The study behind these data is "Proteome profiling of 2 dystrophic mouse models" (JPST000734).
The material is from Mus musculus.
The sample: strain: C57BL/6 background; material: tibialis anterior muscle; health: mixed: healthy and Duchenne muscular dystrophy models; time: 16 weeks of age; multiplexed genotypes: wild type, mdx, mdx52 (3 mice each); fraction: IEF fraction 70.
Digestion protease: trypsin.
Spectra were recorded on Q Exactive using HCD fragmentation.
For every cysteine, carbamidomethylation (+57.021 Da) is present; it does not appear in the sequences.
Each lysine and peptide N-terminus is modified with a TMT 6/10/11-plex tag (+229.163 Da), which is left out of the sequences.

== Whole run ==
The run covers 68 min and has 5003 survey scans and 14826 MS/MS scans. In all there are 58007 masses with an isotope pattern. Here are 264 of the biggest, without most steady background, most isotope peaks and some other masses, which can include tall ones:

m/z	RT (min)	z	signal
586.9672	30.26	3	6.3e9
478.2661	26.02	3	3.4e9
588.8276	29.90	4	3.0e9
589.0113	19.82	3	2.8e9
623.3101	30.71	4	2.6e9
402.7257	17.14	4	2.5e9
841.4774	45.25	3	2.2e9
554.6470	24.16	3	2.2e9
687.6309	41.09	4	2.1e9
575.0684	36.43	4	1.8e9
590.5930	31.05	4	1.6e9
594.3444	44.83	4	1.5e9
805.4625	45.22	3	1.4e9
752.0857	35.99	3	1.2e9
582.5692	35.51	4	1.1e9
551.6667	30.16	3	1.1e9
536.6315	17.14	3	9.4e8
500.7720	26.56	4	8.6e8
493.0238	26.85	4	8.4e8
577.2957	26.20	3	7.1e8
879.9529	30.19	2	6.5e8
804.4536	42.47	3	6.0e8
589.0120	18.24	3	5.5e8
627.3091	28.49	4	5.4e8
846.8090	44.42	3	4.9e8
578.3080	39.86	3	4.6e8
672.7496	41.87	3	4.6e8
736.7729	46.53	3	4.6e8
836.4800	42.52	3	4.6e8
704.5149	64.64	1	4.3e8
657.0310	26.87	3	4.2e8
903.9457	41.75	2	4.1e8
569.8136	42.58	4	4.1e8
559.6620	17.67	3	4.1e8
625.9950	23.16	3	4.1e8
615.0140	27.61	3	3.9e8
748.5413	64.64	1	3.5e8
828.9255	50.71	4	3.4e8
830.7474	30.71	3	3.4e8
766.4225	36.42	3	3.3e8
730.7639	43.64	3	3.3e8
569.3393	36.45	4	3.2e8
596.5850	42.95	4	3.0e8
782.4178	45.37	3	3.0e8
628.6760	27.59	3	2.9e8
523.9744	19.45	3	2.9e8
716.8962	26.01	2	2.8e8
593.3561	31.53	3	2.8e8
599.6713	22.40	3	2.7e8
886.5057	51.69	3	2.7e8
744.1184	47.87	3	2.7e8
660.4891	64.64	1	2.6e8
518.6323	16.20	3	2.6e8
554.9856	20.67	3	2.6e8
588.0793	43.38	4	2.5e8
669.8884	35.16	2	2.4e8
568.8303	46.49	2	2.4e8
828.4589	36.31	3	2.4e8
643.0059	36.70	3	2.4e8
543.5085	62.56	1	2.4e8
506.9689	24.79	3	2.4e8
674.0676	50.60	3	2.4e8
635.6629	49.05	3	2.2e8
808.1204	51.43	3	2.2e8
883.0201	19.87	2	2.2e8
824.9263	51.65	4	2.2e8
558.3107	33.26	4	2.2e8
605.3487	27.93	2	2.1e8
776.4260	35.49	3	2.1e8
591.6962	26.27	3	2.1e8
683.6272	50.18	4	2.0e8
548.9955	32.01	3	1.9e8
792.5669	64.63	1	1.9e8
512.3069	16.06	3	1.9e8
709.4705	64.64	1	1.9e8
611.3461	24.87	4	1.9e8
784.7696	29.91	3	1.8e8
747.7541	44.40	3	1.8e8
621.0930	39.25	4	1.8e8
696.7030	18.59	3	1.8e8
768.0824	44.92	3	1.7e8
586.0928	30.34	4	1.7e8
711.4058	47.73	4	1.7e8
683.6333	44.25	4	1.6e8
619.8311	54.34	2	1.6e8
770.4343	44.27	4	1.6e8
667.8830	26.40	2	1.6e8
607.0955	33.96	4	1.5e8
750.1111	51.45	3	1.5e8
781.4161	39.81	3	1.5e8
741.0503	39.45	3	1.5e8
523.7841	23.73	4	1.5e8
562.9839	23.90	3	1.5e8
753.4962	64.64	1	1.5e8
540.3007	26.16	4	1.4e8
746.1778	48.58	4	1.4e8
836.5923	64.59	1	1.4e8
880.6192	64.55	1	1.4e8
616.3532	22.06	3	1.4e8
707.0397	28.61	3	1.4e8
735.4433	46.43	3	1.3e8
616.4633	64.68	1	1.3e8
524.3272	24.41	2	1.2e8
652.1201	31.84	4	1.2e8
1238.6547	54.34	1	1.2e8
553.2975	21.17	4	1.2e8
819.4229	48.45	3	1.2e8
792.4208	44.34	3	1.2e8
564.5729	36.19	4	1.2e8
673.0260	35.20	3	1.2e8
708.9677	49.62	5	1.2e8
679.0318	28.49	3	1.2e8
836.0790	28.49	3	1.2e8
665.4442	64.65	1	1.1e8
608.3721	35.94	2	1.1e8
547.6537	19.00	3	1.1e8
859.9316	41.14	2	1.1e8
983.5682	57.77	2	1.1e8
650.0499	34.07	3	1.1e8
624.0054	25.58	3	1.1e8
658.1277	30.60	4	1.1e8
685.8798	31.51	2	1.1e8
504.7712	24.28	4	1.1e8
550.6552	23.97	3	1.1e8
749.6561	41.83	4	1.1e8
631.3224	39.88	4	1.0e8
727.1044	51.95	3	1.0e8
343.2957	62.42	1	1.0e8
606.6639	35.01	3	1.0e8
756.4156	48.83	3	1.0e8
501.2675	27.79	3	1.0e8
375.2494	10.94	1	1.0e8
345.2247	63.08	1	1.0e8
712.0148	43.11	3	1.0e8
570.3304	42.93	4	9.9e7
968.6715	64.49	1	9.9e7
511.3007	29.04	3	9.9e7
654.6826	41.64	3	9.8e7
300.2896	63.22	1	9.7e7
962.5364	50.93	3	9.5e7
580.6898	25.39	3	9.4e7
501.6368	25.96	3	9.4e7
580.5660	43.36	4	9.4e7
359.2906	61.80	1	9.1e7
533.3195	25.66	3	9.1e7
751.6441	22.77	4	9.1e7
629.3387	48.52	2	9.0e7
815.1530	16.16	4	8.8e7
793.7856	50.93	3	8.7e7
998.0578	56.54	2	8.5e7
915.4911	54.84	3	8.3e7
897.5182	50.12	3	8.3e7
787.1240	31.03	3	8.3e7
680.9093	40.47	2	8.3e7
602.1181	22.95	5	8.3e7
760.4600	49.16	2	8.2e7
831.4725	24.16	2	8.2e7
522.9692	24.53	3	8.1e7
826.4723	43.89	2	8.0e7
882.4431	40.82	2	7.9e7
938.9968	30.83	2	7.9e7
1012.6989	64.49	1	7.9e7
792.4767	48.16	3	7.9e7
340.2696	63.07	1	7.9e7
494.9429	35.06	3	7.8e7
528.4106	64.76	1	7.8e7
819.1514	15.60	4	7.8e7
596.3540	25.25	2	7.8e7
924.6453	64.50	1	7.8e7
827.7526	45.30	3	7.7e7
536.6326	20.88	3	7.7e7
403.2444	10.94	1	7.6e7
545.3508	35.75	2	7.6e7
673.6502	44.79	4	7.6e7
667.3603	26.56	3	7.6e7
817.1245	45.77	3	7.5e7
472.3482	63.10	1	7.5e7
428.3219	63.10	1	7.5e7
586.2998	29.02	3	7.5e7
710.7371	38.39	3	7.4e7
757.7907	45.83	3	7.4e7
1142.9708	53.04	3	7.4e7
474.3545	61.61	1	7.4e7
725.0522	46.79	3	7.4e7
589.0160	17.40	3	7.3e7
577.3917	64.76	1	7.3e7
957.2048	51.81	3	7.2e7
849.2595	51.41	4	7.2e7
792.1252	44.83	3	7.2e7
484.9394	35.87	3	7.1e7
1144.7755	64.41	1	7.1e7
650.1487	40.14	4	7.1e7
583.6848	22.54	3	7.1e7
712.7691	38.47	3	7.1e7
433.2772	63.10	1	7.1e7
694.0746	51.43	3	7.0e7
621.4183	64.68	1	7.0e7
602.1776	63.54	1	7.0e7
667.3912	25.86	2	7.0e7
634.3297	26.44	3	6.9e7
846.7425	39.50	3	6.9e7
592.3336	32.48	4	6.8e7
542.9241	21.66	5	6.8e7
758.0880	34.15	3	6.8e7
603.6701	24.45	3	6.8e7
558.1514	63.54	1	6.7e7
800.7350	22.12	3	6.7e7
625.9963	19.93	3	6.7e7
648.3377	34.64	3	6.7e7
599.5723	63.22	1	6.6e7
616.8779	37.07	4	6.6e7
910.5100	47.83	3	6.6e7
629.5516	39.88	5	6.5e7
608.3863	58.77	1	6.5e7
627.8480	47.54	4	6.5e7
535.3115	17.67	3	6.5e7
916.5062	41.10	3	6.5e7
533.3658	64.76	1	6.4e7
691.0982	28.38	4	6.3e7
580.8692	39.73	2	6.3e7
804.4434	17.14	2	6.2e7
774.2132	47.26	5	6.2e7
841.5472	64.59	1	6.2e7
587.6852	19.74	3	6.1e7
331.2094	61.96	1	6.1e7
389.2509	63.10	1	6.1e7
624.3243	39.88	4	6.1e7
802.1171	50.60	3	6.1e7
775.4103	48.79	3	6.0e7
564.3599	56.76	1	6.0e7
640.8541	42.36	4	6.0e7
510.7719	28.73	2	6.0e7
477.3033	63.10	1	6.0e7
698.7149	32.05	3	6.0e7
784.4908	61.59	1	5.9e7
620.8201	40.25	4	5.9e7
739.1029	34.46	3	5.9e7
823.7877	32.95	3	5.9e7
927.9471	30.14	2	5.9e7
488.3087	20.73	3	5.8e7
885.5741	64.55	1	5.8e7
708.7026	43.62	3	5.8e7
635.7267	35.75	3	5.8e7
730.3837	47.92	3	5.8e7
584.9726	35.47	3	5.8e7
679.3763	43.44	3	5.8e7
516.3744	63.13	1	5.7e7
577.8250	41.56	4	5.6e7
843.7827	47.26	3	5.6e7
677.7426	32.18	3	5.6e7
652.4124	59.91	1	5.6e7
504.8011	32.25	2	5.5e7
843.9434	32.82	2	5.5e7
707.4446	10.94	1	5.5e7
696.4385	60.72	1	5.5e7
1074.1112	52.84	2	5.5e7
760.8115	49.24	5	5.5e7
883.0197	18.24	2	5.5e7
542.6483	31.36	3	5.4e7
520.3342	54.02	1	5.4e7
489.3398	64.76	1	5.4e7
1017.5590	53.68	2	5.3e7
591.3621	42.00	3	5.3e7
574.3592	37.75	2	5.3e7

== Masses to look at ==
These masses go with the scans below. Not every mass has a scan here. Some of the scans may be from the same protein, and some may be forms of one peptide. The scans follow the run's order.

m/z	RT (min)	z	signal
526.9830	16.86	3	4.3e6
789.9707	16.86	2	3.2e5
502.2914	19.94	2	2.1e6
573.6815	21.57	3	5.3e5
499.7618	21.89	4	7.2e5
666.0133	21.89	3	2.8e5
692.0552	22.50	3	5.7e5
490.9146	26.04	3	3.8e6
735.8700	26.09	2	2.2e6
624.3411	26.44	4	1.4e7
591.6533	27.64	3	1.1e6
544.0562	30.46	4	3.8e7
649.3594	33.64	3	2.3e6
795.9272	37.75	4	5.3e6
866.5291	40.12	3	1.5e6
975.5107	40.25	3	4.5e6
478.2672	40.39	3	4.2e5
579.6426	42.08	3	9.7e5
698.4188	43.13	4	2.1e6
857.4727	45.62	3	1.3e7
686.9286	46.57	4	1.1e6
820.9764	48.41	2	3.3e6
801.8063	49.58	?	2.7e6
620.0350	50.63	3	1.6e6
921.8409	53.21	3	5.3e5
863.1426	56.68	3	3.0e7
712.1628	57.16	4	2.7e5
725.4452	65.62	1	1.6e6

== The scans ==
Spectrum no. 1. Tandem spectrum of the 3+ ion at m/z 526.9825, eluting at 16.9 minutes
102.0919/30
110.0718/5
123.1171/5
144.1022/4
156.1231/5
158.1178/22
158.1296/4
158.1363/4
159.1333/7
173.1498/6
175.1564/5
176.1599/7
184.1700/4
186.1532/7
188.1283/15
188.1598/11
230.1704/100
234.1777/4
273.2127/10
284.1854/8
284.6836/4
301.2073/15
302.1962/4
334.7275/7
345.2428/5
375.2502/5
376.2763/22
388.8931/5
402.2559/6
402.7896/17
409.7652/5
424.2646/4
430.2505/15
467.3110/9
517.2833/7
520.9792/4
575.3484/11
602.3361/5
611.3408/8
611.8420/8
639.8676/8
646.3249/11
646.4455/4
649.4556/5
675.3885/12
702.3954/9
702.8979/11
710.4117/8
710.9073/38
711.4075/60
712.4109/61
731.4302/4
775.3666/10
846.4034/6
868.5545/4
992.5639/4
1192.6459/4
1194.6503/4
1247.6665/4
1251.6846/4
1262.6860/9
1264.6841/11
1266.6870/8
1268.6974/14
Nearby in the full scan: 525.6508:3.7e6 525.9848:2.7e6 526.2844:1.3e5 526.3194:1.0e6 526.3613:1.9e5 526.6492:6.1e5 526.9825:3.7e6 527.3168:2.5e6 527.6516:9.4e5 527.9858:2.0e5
Peptide: AESEEAKK - 0.99
Labelled peaks: 230.1704 is whole tag, 273.2127 is a1, 301.2073 is b1, 376.2763 is y1, 402.2559 is a2, 402.7896 is y3++, 430.2505 is b2, 467.3110 is y4++, 517.2833 is b3, 520.9792 is parent-H2O+++, 575.3484 is y6++, 602.3361 is b7++, 639.8676 is y7++, 646.3249 is b4, 775.3666 is b5, 846.4034 is b6

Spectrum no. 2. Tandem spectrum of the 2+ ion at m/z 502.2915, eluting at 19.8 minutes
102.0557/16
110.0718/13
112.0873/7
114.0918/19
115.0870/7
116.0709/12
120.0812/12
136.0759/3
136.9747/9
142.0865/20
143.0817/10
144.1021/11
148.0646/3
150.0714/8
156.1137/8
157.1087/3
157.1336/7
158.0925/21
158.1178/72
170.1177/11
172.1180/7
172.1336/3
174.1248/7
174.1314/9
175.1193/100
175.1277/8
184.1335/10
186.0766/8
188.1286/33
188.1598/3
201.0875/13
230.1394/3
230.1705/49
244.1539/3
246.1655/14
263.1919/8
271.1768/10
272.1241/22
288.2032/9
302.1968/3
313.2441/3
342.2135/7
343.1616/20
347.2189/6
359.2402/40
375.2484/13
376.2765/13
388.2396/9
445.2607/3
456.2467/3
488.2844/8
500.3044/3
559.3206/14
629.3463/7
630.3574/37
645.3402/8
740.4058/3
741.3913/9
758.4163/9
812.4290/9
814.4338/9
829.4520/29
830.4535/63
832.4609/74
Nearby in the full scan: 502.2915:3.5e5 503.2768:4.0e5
Peptide: no reliable match

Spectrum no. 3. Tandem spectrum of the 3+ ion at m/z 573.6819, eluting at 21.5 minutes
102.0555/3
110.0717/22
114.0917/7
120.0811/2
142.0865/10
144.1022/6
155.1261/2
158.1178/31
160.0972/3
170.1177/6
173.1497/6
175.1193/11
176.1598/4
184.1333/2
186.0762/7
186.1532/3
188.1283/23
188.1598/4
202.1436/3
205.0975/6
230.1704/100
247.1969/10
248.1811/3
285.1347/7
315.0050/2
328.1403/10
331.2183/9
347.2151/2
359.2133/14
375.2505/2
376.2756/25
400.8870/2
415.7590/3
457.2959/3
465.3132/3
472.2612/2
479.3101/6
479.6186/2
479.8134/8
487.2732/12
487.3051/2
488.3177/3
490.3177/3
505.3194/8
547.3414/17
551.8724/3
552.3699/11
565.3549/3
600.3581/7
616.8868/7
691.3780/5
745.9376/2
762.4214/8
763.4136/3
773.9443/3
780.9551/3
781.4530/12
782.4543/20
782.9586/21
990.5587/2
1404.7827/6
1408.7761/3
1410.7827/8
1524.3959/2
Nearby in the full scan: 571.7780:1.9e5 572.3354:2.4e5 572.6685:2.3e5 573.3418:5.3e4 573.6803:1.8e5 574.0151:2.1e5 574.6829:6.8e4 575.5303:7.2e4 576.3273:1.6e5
Peptide: EQIKAGEEK - 0.99
Labelled peaks: 102.0555 is E immonium, 230.1704 is whole tag, 331.2183 is a1, 359.2133 is b1, 376.2756 is y1, 479.3101 is b4++, 479.8134 is b4++ isotope, 487.2732 is b2, 487.3051 is y2-H2O, 505.3194 is y2, 600.3581 is b3, 616.8868 is y7++, 691.3780 is y4, 762.4214 is y5

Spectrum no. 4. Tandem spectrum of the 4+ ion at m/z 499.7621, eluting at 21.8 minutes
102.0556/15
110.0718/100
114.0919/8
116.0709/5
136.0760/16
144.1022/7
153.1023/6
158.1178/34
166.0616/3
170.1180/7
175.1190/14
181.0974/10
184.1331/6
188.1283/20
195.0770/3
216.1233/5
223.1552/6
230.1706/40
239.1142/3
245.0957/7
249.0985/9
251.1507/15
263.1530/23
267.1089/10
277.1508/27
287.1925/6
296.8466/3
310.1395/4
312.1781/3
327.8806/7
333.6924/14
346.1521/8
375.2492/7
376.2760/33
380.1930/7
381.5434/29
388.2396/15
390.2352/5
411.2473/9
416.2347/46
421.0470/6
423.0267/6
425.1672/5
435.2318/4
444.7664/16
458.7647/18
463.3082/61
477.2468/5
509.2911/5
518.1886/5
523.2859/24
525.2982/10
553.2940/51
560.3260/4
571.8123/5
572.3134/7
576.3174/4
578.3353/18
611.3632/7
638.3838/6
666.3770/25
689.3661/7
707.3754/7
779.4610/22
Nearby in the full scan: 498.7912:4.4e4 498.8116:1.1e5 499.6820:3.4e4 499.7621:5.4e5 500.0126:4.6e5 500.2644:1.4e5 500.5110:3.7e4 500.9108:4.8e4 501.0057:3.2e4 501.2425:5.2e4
Peptide: GEHLLHEPM(+15.99)EDSK - 0.99
Labelled peaks: 102.0556 is E immonium, 110.0718 is H immonium, 223.1552 is y2-H2O++, 230.1706 is whole tag, 239.1142 is internal EH-CO, 245.0957 is internal PM(+15.99), 249.0985 is internal EH-H2O, 251.1507 is internal HL, 267.1089 is internal EH, 277.1508 is b3++, 287.1925 is b1, 333.6924 is b4++, 376.2760 is y1, 380.1930 is internal EHL, 381.5434 is b8+++, 388.2396 is a2, 390.2352 is b5++, 416.2347 is b2, 458.7647 is b6++, 463.3082 is y2, 477.2468 is internal LHEP, 523.2859 is b7++, 525.2982 is a3, 553.2940 is b3, 560.3260 is y3-H2O, 571.8123 is b8++, 572.3134 is b8++ isotope, 578.3353 is y3, 638.3838 is a4, 666.3770 is b4, 689.3661 is y4-H2O, 707.3754 is y4, 779.4610 is b5

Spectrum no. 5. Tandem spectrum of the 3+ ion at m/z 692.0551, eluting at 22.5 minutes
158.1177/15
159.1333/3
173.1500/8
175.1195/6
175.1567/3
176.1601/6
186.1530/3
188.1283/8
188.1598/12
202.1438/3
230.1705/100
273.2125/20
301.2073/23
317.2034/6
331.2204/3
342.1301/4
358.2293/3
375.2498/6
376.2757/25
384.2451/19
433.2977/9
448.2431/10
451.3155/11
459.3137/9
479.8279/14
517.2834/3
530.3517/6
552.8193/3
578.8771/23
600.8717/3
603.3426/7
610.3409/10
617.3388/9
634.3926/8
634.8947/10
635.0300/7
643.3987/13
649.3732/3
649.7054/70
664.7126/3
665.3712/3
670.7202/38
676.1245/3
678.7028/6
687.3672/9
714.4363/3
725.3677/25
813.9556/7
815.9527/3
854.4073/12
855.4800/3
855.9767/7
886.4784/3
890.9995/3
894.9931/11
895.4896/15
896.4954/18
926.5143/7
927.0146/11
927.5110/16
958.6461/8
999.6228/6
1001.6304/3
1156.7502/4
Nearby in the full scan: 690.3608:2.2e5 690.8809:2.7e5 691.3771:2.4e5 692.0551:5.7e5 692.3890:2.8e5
Peptide: AM(+15.99)PEDEPTGPAKK - 0.99
Labelled peaks: 230.1705 is whole tag, 273.2125 is a1, 301.2073 is b1, 342.1301 is internal PED, 376.2757 is y1, 384.2451 is b2-CH4SO, 448.2431 is b2, 451.3155 is y4++, 479.8279 is y5++, 530.3517 is y6++, 578.8771 is y7++, 610.3409 is b4-CH4SO, 634.3926 is y8-H2O++, 634.8947 is y8-H2O++ isotope, 643.3987 is y8++, 670.7202 is parent-CH4SO+++, 725.3677 is b5-CH4SO, 813.9556 is y11++, 854.4073 is b6-CH4SO, 958.6461 is y5, 1156.7502 is y7

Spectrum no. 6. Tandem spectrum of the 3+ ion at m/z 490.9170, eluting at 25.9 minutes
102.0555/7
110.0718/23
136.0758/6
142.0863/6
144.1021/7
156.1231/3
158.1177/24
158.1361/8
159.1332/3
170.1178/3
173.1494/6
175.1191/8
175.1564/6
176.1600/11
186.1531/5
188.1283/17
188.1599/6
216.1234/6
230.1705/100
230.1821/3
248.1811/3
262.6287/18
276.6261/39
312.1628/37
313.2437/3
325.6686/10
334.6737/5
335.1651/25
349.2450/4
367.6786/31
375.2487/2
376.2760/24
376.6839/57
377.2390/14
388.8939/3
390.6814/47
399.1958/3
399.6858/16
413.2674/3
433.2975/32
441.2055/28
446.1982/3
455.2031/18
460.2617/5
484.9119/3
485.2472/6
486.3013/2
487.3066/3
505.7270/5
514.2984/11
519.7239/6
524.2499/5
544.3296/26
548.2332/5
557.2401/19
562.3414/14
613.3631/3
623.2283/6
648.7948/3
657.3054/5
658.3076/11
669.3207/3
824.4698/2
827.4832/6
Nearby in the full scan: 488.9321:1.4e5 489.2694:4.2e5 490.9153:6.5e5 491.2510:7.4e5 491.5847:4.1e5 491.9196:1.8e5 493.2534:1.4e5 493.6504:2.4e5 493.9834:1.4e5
Peptide: FHVEEEGK, carrying a calcium ion in place of two protons (+37.947 Da) at an undetermined site - 0.90
Labelled peaks: 102.0555 is E immonium, 110.0718 is H immonium, 230.1705 is whole tag, 349.2450 is a1, 376.2760 is y1, 377.2390 is b1, 433.2975 is y2, 446.1982 is b5-H2O++, 455.2031 is b5++, 484.9119 is parent-H2O+++, 486.3013 is a2, 514.2984 is b2, 519.7239 is b6++, 544.3296 is y3-H2O, 548.2332 is b7++, 562.3414 is y3, 613.3631 is b3

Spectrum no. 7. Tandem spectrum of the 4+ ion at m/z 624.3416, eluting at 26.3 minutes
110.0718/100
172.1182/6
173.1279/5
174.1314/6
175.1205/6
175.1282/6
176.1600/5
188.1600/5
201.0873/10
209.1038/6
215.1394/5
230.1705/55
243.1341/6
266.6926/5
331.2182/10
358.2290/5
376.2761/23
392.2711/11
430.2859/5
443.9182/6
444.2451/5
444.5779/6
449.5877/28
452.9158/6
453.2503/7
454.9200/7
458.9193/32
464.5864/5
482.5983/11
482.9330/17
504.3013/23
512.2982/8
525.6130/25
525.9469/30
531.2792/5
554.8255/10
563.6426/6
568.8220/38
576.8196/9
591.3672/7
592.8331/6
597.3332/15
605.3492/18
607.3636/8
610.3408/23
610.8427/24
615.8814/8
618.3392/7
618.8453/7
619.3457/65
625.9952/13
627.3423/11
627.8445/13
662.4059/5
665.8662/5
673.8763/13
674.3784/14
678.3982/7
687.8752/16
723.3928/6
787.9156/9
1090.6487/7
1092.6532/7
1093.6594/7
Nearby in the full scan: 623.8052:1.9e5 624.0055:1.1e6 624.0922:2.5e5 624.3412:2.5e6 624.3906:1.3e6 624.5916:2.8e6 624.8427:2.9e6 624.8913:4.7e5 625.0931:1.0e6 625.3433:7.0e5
Peptide: none found

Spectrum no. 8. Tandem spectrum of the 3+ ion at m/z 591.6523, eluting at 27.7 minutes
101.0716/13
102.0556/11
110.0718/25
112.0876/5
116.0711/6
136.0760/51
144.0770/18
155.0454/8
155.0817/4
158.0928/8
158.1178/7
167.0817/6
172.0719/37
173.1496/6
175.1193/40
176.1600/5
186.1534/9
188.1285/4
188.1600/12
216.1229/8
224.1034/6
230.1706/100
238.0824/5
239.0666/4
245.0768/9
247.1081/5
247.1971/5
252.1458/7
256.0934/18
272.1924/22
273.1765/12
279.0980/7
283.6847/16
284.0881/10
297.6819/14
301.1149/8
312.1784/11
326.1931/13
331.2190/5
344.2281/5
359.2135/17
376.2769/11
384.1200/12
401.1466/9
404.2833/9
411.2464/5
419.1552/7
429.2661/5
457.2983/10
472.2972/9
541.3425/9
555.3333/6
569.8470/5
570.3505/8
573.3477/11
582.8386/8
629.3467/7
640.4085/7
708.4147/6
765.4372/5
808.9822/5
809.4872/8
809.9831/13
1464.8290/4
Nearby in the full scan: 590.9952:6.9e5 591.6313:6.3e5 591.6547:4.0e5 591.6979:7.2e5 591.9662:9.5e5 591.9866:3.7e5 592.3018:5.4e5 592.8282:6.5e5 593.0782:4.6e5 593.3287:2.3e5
Peptide: unidentified

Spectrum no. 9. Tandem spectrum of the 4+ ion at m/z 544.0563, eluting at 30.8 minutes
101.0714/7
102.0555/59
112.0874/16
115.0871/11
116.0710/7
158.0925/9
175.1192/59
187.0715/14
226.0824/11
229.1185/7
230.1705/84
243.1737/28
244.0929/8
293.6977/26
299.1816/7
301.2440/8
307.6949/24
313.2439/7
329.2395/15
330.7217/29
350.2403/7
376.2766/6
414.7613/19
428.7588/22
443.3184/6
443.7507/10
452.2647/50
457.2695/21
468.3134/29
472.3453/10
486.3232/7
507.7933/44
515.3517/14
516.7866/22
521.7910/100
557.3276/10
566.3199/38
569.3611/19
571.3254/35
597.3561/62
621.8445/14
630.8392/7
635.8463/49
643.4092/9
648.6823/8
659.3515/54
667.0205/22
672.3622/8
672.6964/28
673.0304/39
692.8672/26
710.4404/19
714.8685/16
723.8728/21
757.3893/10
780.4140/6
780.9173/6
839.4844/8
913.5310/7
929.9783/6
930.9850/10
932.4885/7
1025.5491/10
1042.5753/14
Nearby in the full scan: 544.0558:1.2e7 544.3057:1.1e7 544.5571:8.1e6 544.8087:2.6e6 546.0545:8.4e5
Peptide: VRELEGEVENEQKR - 0.99
Labelled peaks: 101.0714 is Q immonium, 102.0555 is E immonium, 112.0874 is R-NH3 immonium, 158.0925 is y1-NH3, 175.1192 is y1, 187.0715 is internal EG, 226.0824 is internal EN-H2O, 229.1185 is internal EV, 230.1705 is whole tag, 243.1737 is b2++, 244.0929 is internal EN, 299.1816 is b3-NH3++, 301.2440 is a1, 307.6949 is b3++, 329.2395 is b1, 330.7217 is y3++, 428.7588 is b5++, 443.7507 is y5-NH3++, 452.2647 is y5++, 457.2695 is b6++, 468.3134 is b2-NH3, 486.3232 is internal QK, 515.3517 is y2-NH3, 516.7866 is y6++, 521.7910 is b7++, 566.3199 is y7++, 571.3254 is b8++, 597.3561 is b3-NH3, 630.8392 is y8++, 635.8463 is b9++, 643.4092 is y3-NH3, 659.3515 is y9++, 692.8672 is b10++, 710.4404 is b4-NH3, 714.8685 is y10-H2O++, 723.8728 is y10++, 757.3893 is b11++, 780.4140 is y11++, 780.9173 is y11++ isotope, 839.4844 is b5-NH3, 913.5310 is b6, 1025.5491 is b7-NH3, 1042.5753 is b7

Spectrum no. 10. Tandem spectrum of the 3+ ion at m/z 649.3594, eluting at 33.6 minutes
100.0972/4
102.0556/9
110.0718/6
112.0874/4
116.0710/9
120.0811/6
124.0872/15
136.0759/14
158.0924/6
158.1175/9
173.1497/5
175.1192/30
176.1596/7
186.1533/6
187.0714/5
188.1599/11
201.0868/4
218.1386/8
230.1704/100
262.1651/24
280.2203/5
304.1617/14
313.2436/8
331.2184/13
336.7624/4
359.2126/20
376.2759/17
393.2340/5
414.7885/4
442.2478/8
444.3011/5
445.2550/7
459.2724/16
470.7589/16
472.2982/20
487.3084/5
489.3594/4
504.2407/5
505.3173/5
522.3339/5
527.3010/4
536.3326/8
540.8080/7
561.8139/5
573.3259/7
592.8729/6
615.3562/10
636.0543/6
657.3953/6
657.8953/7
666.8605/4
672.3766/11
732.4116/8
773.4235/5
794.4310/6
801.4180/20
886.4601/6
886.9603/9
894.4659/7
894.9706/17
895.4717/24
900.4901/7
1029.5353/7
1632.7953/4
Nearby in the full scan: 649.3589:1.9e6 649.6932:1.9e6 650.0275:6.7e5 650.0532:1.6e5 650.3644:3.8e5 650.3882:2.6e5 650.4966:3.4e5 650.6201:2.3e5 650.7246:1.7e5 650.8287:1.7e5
Peptide: ELE(+14.02)GEVENE(+14.02)QKR - 0.85 / another sequence or form - 0.15
Labelled peaks: 102.0556 is E immonium, 112.0874 is R-NH3 immonium, 158.0924 is y1-NH3, 175.1192 is y1, 230.1704 is whole tag, 331.2184 is a1, 359.2126 is b1, 444.3011 is a2, 459.2724 is y5++, 472.2982 is b2, 573.3259 is y7++, 615.3562 is b3, 672.3766 is b4, 773.4235 is a5, 794.4310 is y11++, 801.4180 is b5, 900.4901 is b6, 1029.5353 is b7

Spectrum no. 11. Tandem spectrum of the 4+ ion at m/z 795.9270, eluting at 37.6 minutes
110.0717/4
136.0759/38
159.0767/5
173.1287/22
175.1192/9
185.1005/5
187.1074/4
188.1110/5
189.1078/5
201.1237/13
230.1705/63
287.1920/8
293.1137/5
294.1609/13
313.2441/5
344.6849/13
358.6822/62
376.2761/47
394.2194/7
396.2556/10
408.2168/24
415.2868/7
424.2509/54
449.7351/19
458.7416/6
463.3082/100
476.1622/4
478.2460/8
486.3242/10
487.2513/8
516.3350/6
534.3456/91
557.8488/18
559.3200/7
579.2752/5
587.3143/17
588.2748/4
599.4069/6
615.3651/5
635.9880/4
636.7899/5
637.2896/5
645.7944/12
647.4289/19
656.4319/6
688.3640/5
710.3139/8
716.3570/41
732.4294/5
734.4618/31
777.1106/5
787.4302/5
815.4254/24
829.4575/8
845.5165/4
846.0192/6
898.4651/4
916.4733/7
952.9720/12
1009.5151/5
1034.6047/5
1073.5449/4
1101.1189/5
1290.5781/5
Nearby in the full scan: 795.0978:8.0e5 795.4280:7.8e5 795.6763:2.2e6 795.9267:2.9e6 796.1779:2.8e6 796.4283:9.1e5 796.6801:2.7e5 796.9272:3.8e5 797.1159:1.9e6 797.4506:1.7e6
Peptide: GHYEVTGSDDEAGKLQGSGVSLASK at M+1 - 0.99
Labelled peaks: 110.0717 is H immonium, 136.0759 is Y immonium, 159.0767 is internal TG, 173.1287 is internal VT-CO, 187.1074 is internal VS, 201.1237 is internal VT, 230.1705 is whole tag, 287.1920 is b1, 293.1137 is internal YE, 294.1609 is b3++, 358.6822 is b4++, 376.2761 is y1, 396.2556 is a2, 408.2168 is b5++, 415.2868 is internal GK, 424.2509 is b2, 449.7351 is b6-H2O++, 458.7416 is b6++, 463.3082 is y2, 478.2460 is b7-H2O++, 486.3242 is internal AGK, 487.2513 is b7++, 516.3350 is y3-H2O, 534.3456 is y3, 559.3200 is a3, 579.2752 is b9-H2O++, 587.3143 is b3, 588.2748 is b9++, 599.4069 is internal KLQ, 615.3651 is internal EAGK, 636.7899 is b10-H2O++, 637.2896 is b10-H2O++ isotope, 645.7944 is b10++, 647.4289 is y4, 656.4319 is internal GKLQ, 688.3640 is a4, 710.3139 is b11++, 716.3570 is b4, 734.4618 is y5, 787.4302 is a5, 815.4254 is b5, 845.5165 is y13++, 846.0192 is y13++ isotope, 898.4651 is b6-H2O, 916.4733 is b6, 952.9720 is b14++, 1009.5151 is b15++, 1034.6047 is y9, 1073.5449 is b16++, 1290.5781 is b10

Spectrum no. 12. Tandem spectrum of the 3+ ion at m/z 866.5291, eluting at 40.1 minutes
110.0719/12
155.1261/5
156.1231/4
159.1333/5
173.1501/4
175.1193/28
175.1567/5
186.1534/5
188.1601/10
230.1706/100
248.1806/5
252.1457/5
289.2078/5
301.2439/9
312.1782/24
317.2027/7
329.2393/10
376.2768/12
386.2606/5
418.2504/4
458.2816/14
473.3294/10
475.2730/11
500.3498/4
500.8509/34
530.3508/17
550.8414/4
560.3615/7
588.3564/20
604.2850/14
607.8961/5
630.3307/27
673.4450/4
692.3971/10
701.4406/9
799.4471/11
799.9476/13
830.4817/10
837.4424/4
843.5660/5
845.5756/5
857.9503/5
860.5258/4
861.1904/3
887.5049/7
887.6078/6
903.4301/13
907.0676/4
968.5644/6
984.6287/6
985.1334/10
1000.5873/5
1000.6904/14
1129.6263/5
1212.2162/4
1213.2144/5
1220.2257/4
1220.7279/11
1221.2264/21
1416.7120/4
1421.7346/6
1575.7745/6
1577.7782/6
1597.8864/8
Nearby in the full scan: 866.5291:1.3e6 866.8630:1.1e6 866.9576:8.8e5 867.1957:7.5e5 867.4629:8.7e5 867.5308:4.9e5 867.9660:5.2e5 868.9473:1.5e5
Peptide: VEGDIKGPEVDIKGPK - 0.50 / VEGDLKGPEVDIKGPK - 0.50
Labelled peaks, assuming the first: 230.1706 is whole tag, 301.2439 is a1, 329.2393 is b1, 376.2768 is y1, 458.2816 is b2, 473.3294 is y2, 500.8509 is y5++, 530.3508 is y3, 550.8414 is b6++, 607.8961 is y7++, 630.3307 is b4, 692.3971 is b9++, 799.4471 is b11++, 799.9476 is b11++ isotope, 860.5258 is parent-H2O+++, 887.6078 is y4, 984.6287 is y12++, 985.1334 is y12++ isotope, 1000.6904 is y5, 1597.8864 is b11
Another precursor seems to contribute: STGLIEGLEYEHR (2+), giving 175.1193 is y1, 312.1782 is y2, 418.2504 is b2, 475.2730 is b3, 588.3564 is b4, 604.2850 is y4, 701.4406 is b5, 830.4817 is b6, 887.5049 is b7, 903.4301 is y7, 1000.5873 is b8, 1129.6263 is b9, 1416.7120 is y12, 1421.7346 is b11

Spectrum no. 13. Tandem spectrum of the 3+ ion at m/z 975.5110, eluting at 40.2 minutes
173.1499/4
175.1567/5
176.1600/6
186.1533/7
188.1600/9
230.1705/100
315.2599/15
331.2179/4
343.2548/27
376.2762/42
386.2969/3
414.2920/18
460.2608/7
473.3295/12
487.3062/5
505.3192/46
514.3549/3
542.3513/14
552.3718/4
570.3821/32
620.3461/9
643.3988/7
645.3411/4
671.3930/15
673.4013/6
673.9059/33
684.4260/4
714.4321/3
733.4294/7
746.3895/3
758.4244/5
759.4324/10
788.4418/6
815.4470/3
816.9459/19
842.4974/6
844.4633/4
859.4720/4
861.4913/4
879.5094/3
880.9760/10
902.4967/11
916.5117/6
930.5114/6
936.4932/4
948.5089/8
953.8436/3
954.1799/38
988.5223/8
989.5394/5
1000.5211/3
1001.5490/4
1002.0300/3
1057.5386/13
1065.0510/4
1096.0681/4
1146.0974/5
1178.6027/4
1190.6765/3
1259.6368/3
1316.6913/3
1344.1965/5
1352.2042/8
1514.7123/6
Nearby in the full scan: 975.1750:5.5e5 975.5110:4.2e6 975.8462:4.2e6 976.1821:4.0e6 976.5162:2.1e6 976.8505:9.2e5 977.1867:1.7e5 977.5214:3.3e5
Peptide: LAQESTM(+15.99)DVENDKQQLDEK - 0.99
Labelled peaks: 230.1705 is whole tag, 315.2599 is a1, 343.2548 is b1, 376.2762 is y1, 386.2969 is a2, 414.2920 is b2, 487.3062 is y2-H2O, 505.3192 is y2, 514.3549 is a3, 542.3513 is b3, 620.3461 is y3, 643.3988 is a4, 671.3930 is b4, 673.9059 is y7++, 733.4294 is y4, 758.4244 is b5, 788.4418 is y9++, 844.4633 is y5-NH3, 859.4720 is b6, 861.4913 is y5, 902.4967 is y11++, 954.1799 is parent-CH4SO+++, 989.5394 is y6, 1057.5386 is b8-CH4SO, 1514.7123 is b12-CH4SO

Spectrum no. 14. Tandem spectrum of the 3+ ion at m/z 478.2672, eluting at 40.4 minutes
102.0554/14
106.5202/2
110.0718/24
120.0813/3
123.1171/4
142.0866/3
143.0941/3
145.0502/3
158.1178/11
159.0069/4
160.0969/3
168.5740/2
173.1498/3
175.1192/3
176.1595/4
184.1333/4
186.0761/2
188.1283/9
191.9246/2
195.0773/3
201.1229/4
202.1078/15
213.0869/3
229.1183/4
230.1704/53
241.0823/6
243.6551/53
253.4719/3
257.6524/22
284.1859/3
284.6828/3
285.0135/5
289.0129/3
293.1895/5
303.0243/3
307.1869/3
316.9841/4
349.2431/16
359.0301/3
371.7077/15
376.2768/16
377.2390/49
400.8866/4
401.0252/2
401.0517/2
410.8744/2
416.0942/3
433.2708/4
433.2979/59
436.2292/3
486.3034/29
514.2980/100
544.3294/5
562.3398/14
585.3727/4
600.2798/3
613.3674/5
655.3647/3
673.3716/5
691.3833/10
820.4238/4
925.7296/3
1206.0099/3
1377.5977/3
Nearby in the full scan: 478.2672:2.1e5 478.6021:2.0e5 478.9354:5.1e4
Compared with scan 6, the neutral mass is about 37.95 Da lighter. Shared peaks include scan 6's b1, b2, b3, y1, y2 and y3. Moved by the same mass, divided by the ion's charge: scan 6's b5++ to 436.2292.
Peptide: FHVEEEGK - 0.99
Labelled peaks: 102.0554 is E immonium, 110.0718 is H immonium, 120.0813 is F immonium, 201.1229 is internal VE-CO, 229.1183 is internal VE, 230.1704 is whole tag, 257.6524 is b2++, 307.1869 is b3++, 349.2431 is a1, 371.7077 is b4++, 376.2768 is y1, 377.2390 is b1, 433.2979 is y2, 436.2292 is b5++, 486.3034 is a2, 514.2980 is b2, 544.3294 is y3-H2O, 562.3398 is y3, 585.3727 is a3, 613.3674 is b3, 673.3716 is y4-H2O, 691.3833 is y4, 820.4238 is y5

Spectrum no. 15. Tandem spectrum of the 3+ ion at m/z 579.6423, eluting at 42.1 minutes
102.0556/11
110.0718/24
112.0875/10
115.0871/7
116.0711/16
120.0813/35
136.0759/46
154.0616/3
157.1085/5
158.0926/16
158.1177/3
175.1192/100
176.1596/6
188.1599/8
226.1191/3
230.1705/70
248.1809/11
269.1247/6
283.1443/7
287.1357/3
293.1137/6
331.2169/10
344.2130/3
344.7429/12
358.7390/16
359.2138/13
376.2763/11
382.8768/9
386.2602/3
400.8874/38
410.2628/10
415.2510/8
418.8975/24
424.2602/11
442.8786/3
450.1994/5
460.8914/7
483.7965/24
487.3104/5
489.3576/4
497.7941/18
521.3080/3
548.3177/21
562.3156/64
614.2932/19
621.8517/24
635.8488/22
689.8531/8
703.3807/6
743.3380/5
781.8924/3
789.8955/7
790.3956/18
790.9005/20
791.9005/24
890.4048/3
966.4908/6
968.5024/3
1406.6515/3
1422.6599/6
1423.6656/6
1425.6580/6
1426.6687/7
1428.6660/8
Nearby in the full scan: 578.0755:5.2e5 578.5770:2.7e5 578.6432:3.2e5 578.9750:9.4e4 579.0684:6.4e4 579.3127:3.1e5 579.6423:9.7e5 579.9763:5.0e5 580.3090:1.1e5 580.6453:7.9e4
Peptide: EKMFEFYER - 0.99
Labelled peaks: 102.0556 is E immonium, 112.0875 is R-NH3 immonium, 120.0813 is F immonium, 136.0759 is Y immonium, 157.1085 is y1-H2O, 158.0926 is y1-NH3, 175.1192 is y1, 230.1705 is whole tag, 287.1357 is y2-NH3, 293.1137 is internal YE, 331.2169 is a1, 358.7390 is b2++, 359.2138 is b1, 415.2510 is b3-H2O++, 424.2602 is b3++, 450.1994 is y3-NH3, 497.7941 is b4++, 562.3156 is b5++, 614.2932 is y4, 635.8488 is b6++, 689.8531 is y8++, 743.3380 is y5, 890.4048 is y6

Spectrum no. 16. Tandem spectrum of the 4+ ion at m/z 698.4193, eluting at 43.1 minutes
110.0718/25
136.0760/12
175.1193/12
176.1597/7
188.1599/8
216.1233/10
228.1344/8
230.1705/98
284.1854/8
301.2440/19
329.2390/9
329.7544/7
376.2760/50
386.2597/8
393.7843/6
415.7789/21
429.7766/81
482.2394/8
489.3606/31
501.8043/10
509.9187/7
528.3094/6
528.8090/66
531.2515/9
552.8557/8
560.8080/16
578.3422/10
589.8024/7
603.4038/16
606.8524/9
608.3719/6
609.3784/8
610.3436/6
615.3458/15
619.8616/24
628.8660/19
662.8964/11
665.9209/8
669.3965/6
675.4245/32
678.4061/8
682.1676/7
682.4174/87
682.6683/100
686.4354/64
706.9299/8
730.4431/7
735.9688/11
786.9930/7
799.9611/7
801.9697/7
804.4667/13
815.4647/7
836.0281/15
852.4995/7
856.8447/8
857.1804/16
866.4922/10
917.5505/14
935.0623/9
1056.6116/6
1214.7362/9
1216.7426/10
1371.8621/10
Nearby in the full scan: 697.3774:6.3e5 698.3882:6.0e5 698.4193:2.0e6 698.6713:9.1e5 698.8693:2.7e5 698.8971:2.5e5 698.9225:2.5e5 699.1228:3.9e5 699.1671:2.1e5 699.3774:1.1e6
Peptide: VKGDM(+15.99)DVTVPKLEGELK - 0.99
Labelled peaks: 230.1705 is whole tag, 301.2440 is a1, 329.2390 is b1, 376.2760 is y1, 429.7766 is b4++, 489.3606 is y2, 560.8080 is b6++, 610.3436 is b7++, 675.4245 is y4, 682.4174 is parent-CH4SO++++, 682.6683 is parent-CH4SO++++ isotope, 686.4354 is y8++, 735.9688 is y9++, 804.4667 is y5, 836.0281 is y11++, 917.5505 is y6, 1056.6116 is b6-CH4SO, 1371.8621 is y8

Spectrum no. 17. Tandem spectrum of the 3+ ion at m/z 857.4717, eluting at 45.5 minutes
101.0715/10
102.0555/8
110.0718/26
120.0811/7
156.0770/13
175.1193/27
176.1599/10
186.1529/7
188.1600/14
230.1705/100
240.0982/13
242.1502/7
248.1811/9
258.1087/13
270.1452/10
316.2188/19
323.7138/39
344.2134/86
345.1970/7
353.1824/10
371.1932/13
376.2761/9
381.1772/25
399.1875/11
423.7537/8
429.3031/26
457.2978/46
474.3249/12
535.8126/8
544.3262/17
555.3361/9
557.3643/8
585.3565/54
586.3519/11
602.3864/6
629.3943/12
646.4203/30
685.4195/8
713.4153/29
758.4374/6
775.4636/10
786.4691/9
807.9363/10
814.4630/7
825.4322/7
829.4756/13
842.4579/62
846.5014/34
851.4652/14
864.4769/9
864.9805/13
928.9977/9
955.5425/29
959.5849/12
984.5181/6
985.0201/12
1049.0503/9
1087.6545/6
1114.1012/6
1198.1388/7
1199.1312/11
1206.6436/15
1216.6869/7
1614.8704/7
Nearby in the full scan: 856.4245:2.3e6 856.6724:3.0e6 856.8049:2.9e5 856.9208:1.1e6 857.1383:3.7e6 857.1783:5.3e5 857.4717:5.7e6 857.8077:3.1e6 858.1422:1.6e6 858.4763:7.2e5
Peptide: none found

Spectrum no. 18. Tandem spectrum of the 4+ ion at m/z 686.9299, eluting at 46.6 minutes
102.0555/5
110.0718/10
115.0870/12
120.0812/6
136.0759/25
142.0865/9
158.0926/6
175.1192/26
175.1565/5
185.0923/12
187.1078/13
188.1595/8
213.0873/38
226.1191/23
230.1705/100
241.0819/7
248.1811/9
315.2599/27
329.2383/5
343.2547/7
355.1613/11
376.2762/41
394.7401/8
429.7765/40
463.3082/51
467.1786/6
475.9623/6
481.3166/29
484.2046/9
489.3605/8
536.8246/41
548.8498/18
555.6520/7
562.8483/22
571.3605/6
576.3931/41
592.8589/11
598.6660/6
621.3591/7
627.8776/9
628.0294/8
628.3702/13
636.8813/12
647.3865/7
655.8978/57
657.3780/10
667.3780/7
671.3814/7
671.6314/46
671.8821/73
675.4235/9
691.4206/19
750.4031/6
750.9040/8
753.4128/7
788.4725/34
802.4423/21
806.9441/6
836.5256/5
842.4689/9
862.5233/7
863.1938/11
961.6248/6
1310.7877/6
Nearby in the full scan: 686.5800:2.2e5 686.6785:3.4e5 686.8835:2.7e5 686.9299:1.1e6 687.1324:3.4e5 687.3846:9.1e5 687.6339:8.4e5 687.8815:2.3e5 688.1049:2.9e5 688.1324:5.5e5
Peptide: VKGDVDVTVPKLEGELK at M+2 - 0.85 / another sequence or form - 0.15
Labelled peaks: 102.0555 is E immonium, 230.1705 is whole tag, 329.2383 is b1, 376.2762 is y1, 429.7765 is b4++, 489.3605 is y2, 536.8246 is b6++, 627.8776 is b8-H2O++, 628.3702 is b8-NH3++, 636.8813 is b8++, 675.4235 is y4

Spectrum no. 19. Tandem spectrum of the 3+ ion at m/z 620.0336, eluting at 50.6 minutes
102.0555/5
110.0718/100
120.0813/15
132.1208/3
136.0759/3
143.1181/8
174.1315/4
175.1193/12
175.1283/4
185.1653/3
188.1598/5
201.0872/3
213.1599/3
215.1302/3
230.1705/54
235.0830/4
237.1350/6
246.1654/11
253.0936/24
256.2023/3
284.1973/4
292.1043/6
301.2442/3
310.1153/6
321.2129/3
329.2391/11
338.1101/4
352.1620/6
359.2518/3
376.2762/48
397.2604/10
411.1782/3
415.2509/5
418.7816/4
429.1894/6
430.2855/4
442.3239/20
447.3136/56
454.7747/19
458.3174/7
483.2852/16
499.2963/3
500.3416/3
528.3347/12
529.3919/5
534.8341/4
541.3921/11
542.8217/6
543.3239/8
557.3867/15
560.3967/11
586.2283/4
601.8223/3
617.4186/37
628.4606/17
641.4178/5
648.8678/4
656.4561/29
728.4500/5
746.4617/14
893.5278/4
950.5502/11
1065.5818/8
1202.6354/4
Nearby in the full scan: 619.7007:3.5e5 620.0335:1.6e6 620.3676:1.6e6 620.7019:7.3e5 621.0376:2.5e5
Peptide: no reliable match

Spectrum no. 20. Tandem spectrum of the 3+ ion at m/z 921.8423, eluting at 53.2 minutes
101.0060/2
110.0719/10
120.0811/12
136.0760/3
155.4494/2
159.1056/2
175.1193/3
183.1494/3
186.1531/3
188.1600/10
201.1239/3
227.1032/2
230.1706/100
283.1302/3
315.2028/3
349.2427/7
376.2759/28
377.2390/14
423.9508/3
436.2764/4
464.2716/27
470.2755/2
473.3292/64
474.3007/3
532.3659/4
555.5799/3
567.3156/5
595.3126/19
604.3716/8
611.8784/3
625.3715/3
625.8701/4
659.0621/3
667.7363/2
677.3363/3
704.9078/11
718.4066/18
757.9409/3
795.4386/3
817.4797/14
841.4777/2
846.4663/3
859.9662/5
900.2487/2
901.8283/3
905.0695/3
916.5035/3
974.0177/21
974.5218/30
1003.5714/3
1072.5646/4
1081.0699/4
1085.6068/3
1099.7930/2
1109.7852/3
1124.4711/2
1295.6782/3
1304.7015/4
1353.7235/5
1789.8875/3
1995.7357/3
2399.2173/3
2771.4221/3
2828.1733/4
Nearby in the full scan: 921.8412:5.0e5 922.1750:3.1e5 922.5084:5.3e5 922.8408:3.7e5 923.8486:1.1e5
Peptide: FSMPSLKGEGPELDVNMPK - 0.99
Labelled peaks: 120.0811 is F immonium, 201.1239 is internal SL, 227.1032 is internal PE, 230.1706 is whole tag, 349.2427 is a1, 376.2759 is y1, 377.2390 is b1, 436.2764 is a2, 464.2716 is b2, 473.3292 is y2, 567.3156 is a3, 595.3126 is b3, 604.3716 is y3, 625.3715 is b7++, 625.8701 is b7++ isotope, 718.4066 is y4, 795.4386 is b11++, 817.4797 is y5, 859.9662 is b12++, 916.5035 is b13++, 974.0177 is b14++, 974.5218 is b14++ isotope

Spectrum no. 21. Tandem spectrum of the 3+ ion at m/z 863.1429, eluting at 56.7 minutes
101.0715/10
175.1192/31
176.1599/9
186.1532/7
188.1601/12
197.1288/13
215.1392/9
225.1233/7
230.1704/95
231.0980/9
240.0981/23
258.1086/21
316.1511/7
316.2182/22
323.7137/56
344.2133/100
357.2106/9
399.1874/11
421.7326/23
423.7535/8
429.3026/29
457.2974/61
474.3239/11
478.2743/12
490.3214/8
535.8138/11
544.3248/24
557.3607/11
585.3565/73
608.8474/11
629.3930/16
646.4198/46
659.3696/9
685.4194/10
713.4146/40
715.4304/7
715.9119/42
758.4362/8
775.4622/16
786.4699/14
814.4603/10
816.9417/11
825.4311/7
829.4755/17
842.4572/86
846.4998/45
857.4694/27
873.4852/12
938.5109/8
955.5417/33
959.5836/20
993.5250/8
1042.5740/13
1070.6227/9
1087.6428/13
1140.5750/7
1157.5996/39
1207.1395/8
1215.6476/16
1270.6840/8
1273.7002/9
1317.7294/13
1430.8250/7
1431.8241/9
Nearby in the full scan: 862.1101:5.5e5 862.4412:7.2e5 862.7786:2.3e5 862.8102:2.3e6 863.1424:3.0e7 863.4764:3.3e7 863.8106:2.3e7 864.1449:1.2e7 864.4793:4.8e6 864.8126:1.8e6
Peptide: NLQQEISDLTEQIAEGGKR - 0.99
Labelled peaks: 101.0715 is Q immonium, 175.1192 is y1, 197.1288 is internal LT-H2O, 215.1392 is internal LT, 230.1704 is whole tag, 231.0980 is internal TE, 240.0981 is internal QE-H2O, 258.1086 is internal QE, 316.1511 is internal ISD, 316.2182 is a1, 323.7137 is y4++, 344.2133 is b1, 423.7535 is y6++, 429.3026 is a2, 457.2974 is b2, 535.8138 is y8-NH3++, 544.3248 is y8++, 557.3607 is a3, 585.3565 is b3, 608.8474 is y9++, 629.3930 is y4-NH3, 646.4198 is y4, 659.3696 is y10++, 685.4194 is a4, 713.4146 is b4, 715.9119 is y11++, 758.4362 is y5-NH3, 775.4622 is y5, 814.4603 is a5, 816.9417 is y13++, 825.4311 is b5-NH3, 829.4755 is y6-NH3, 842.4572 is b5, 846.4998 is y6, 857.4694 is parent-NH3+++, 873.4852 is y14++, 938.5109 is b6-NH3, 955.5417 is b6, 959.5836 is y7, 993.5250 is y16-NH3++, 1042.5740 is b7, 1070.6227 is y8-NH3, 1087.6428 is y8, 1140.5750 is b8-NH3, 1157.5996 is b8, 1270.6840 is b9, 1317.7294 is y10, 1430.8250 is y11, 1431.8241 is y11 isotope

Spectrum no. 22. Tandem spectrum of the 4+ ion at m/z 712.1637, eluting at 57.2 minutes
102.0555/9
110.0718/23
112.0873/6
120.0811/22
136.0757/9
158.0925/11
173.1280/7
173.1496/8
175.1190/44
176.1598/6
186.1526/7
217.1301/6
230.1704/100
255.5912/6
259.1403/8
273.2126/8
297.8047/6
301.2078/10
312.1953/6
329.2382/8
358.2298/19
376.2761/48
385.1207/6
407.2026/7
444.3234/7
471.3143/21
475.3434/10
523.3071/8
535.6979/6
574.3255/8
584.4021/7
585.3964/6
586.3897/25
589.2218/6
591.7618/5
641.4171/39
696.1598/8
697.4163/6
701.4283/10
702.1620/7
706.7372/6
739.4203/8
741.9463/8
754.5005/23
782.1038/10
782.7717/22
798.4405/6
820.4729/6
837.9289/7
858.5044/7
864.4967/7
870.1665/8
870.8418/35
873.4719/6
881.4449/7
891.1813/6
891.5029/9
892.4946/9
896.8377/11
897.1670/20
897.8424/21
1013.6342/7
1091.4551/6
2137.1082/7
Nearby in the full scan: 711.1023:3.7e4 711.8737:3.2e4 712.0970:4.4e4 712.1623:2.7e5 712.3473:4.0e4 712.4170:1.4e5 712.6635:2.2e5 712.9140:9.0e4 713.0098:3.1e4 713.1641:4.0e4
Peptide: AGLLGLLEEM(+31.99)RDDKLAQLITR - 0.80 / another sequence or form - 0.20
Labelled peaks: 102.0555 is E immonium, 112.0873 is R-NH3 immonium, 158.0925 is y1-NH3, 175.1190 is y1, 230.1704 is whole tag, 259.1403 is y2-NH3, 273.2126 is a1, 301.2078 is b1, 358.2298 is b2, 471.3143 is b3, 574.3255 is y12+++, 584.4021 is b4, 586.3897 is y8++, 641.4171 is b5, 701.4283 is y6, 739.4203 is b16+++, 754.5005 is b6, 782.1038 is b17+++, 837.9289 is b13++, 891.1813 is b20+++

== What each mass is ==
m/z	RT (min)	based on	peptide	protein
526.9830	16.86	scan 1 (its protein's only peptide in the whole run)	AESEEAKK	Serpina1a (or a close relative) (rests on one peptide)
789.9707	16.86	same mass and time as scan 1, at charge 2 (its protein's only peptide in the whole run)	AESEEAKK	Serpina1a (or a close relative) (rests on one peptide)
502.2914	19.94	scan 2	not assigned	-
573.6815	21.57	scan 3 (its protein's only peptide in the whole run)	EQIKAGEEK	Aimp1 (rests on one peptide)
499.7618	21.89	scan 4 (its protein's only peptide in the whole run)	GEHLLHEPM(+15.99)EDSK	Utrn (rests on one peptide)
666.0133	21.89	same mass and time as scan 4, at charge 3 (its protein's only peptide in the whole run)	GEHLLHEPM(+15.99)EDSK	Utrn (rests on one peptide)
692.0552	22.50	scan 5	AM(+15.99)PEDEPTGPAKK	Ddx27
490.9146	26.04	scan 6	FHVEEEGK plus a calcium ion in place of two protons (+37.947 Da), site not determined	Pgk1 (or a close relative)
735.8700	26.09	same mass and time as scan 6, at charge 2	FHVEEEGK and a calcium ion in place of two protons (+37.947 Da), position not fixed by the fragments	Pgk1 (or a close relative)
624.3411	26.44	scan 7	not assigned	-
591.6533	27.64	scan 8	not assigned	-
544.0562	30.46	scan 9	VRELEGEVENEQKR	Myh1 (or a close relative)
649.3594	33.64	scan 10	ELE(+14.02)GEVENE(+14.02)QKR	Myh1 (or a close relative)
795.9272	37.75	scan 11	GHYEVTGSDDEAGKLQGSGVSLASK at M+1	Ahnak
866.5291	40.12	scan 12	VEGDIKGPEVDIKGPK (I or L uncertain)	Ahnak
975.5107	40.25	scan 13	LAQESTM(+15.99)DVENDKQQLDEK	Myh1
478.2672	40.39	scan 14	FHVEEEGK	Pgk1 (or a close relative)
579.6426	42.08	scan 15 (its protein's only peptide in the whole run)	EKMFEFYER	Ndufs2 (rests on one peptide)
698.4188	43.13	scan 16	VKGDM(+15.99)DVTVPKLEGELK	Ahnak
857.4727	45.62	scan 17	not assigned	-
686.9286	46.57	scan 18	VKGDVDVTVPKLEGELK at M+2	Ahnak
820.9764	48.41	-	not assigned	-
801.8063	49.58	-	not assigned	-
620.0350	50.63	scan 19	not assigned	-
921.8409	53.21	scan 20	FSMPSLKGEGPELDVNMPK	Ahnak
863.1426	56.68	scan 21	NLQQEISDLTEQIAEGGKR	Myh1 (or a close relative)
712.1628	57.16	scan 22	AGLLGLLEEM(+31.99)RDDKLAQLITR (uncertain)	Myh1 (or a close relative), if the peptide is right
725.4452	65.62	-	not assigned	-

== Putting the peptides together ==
- Scans 9, 10, 13 and 21: 4 peptides of Myosin-1 (Myh1, Q5SX40). These scans cover residues 1068-1086, 1511-1529 and 1826-1839 of its 1942 residues. 3 of the peptides could also come from a close relative. Scan 22 may belong here too.
- Scans 11, 12, 16, 18 and 20: 5 peptides of AHNAK nucleoprotein (Ahnak, E9Q616). These scans cover residues 1005-1023, 1981-1997, 2115-2131, 2462-2477 and 5600-5624 of its 5656 residues.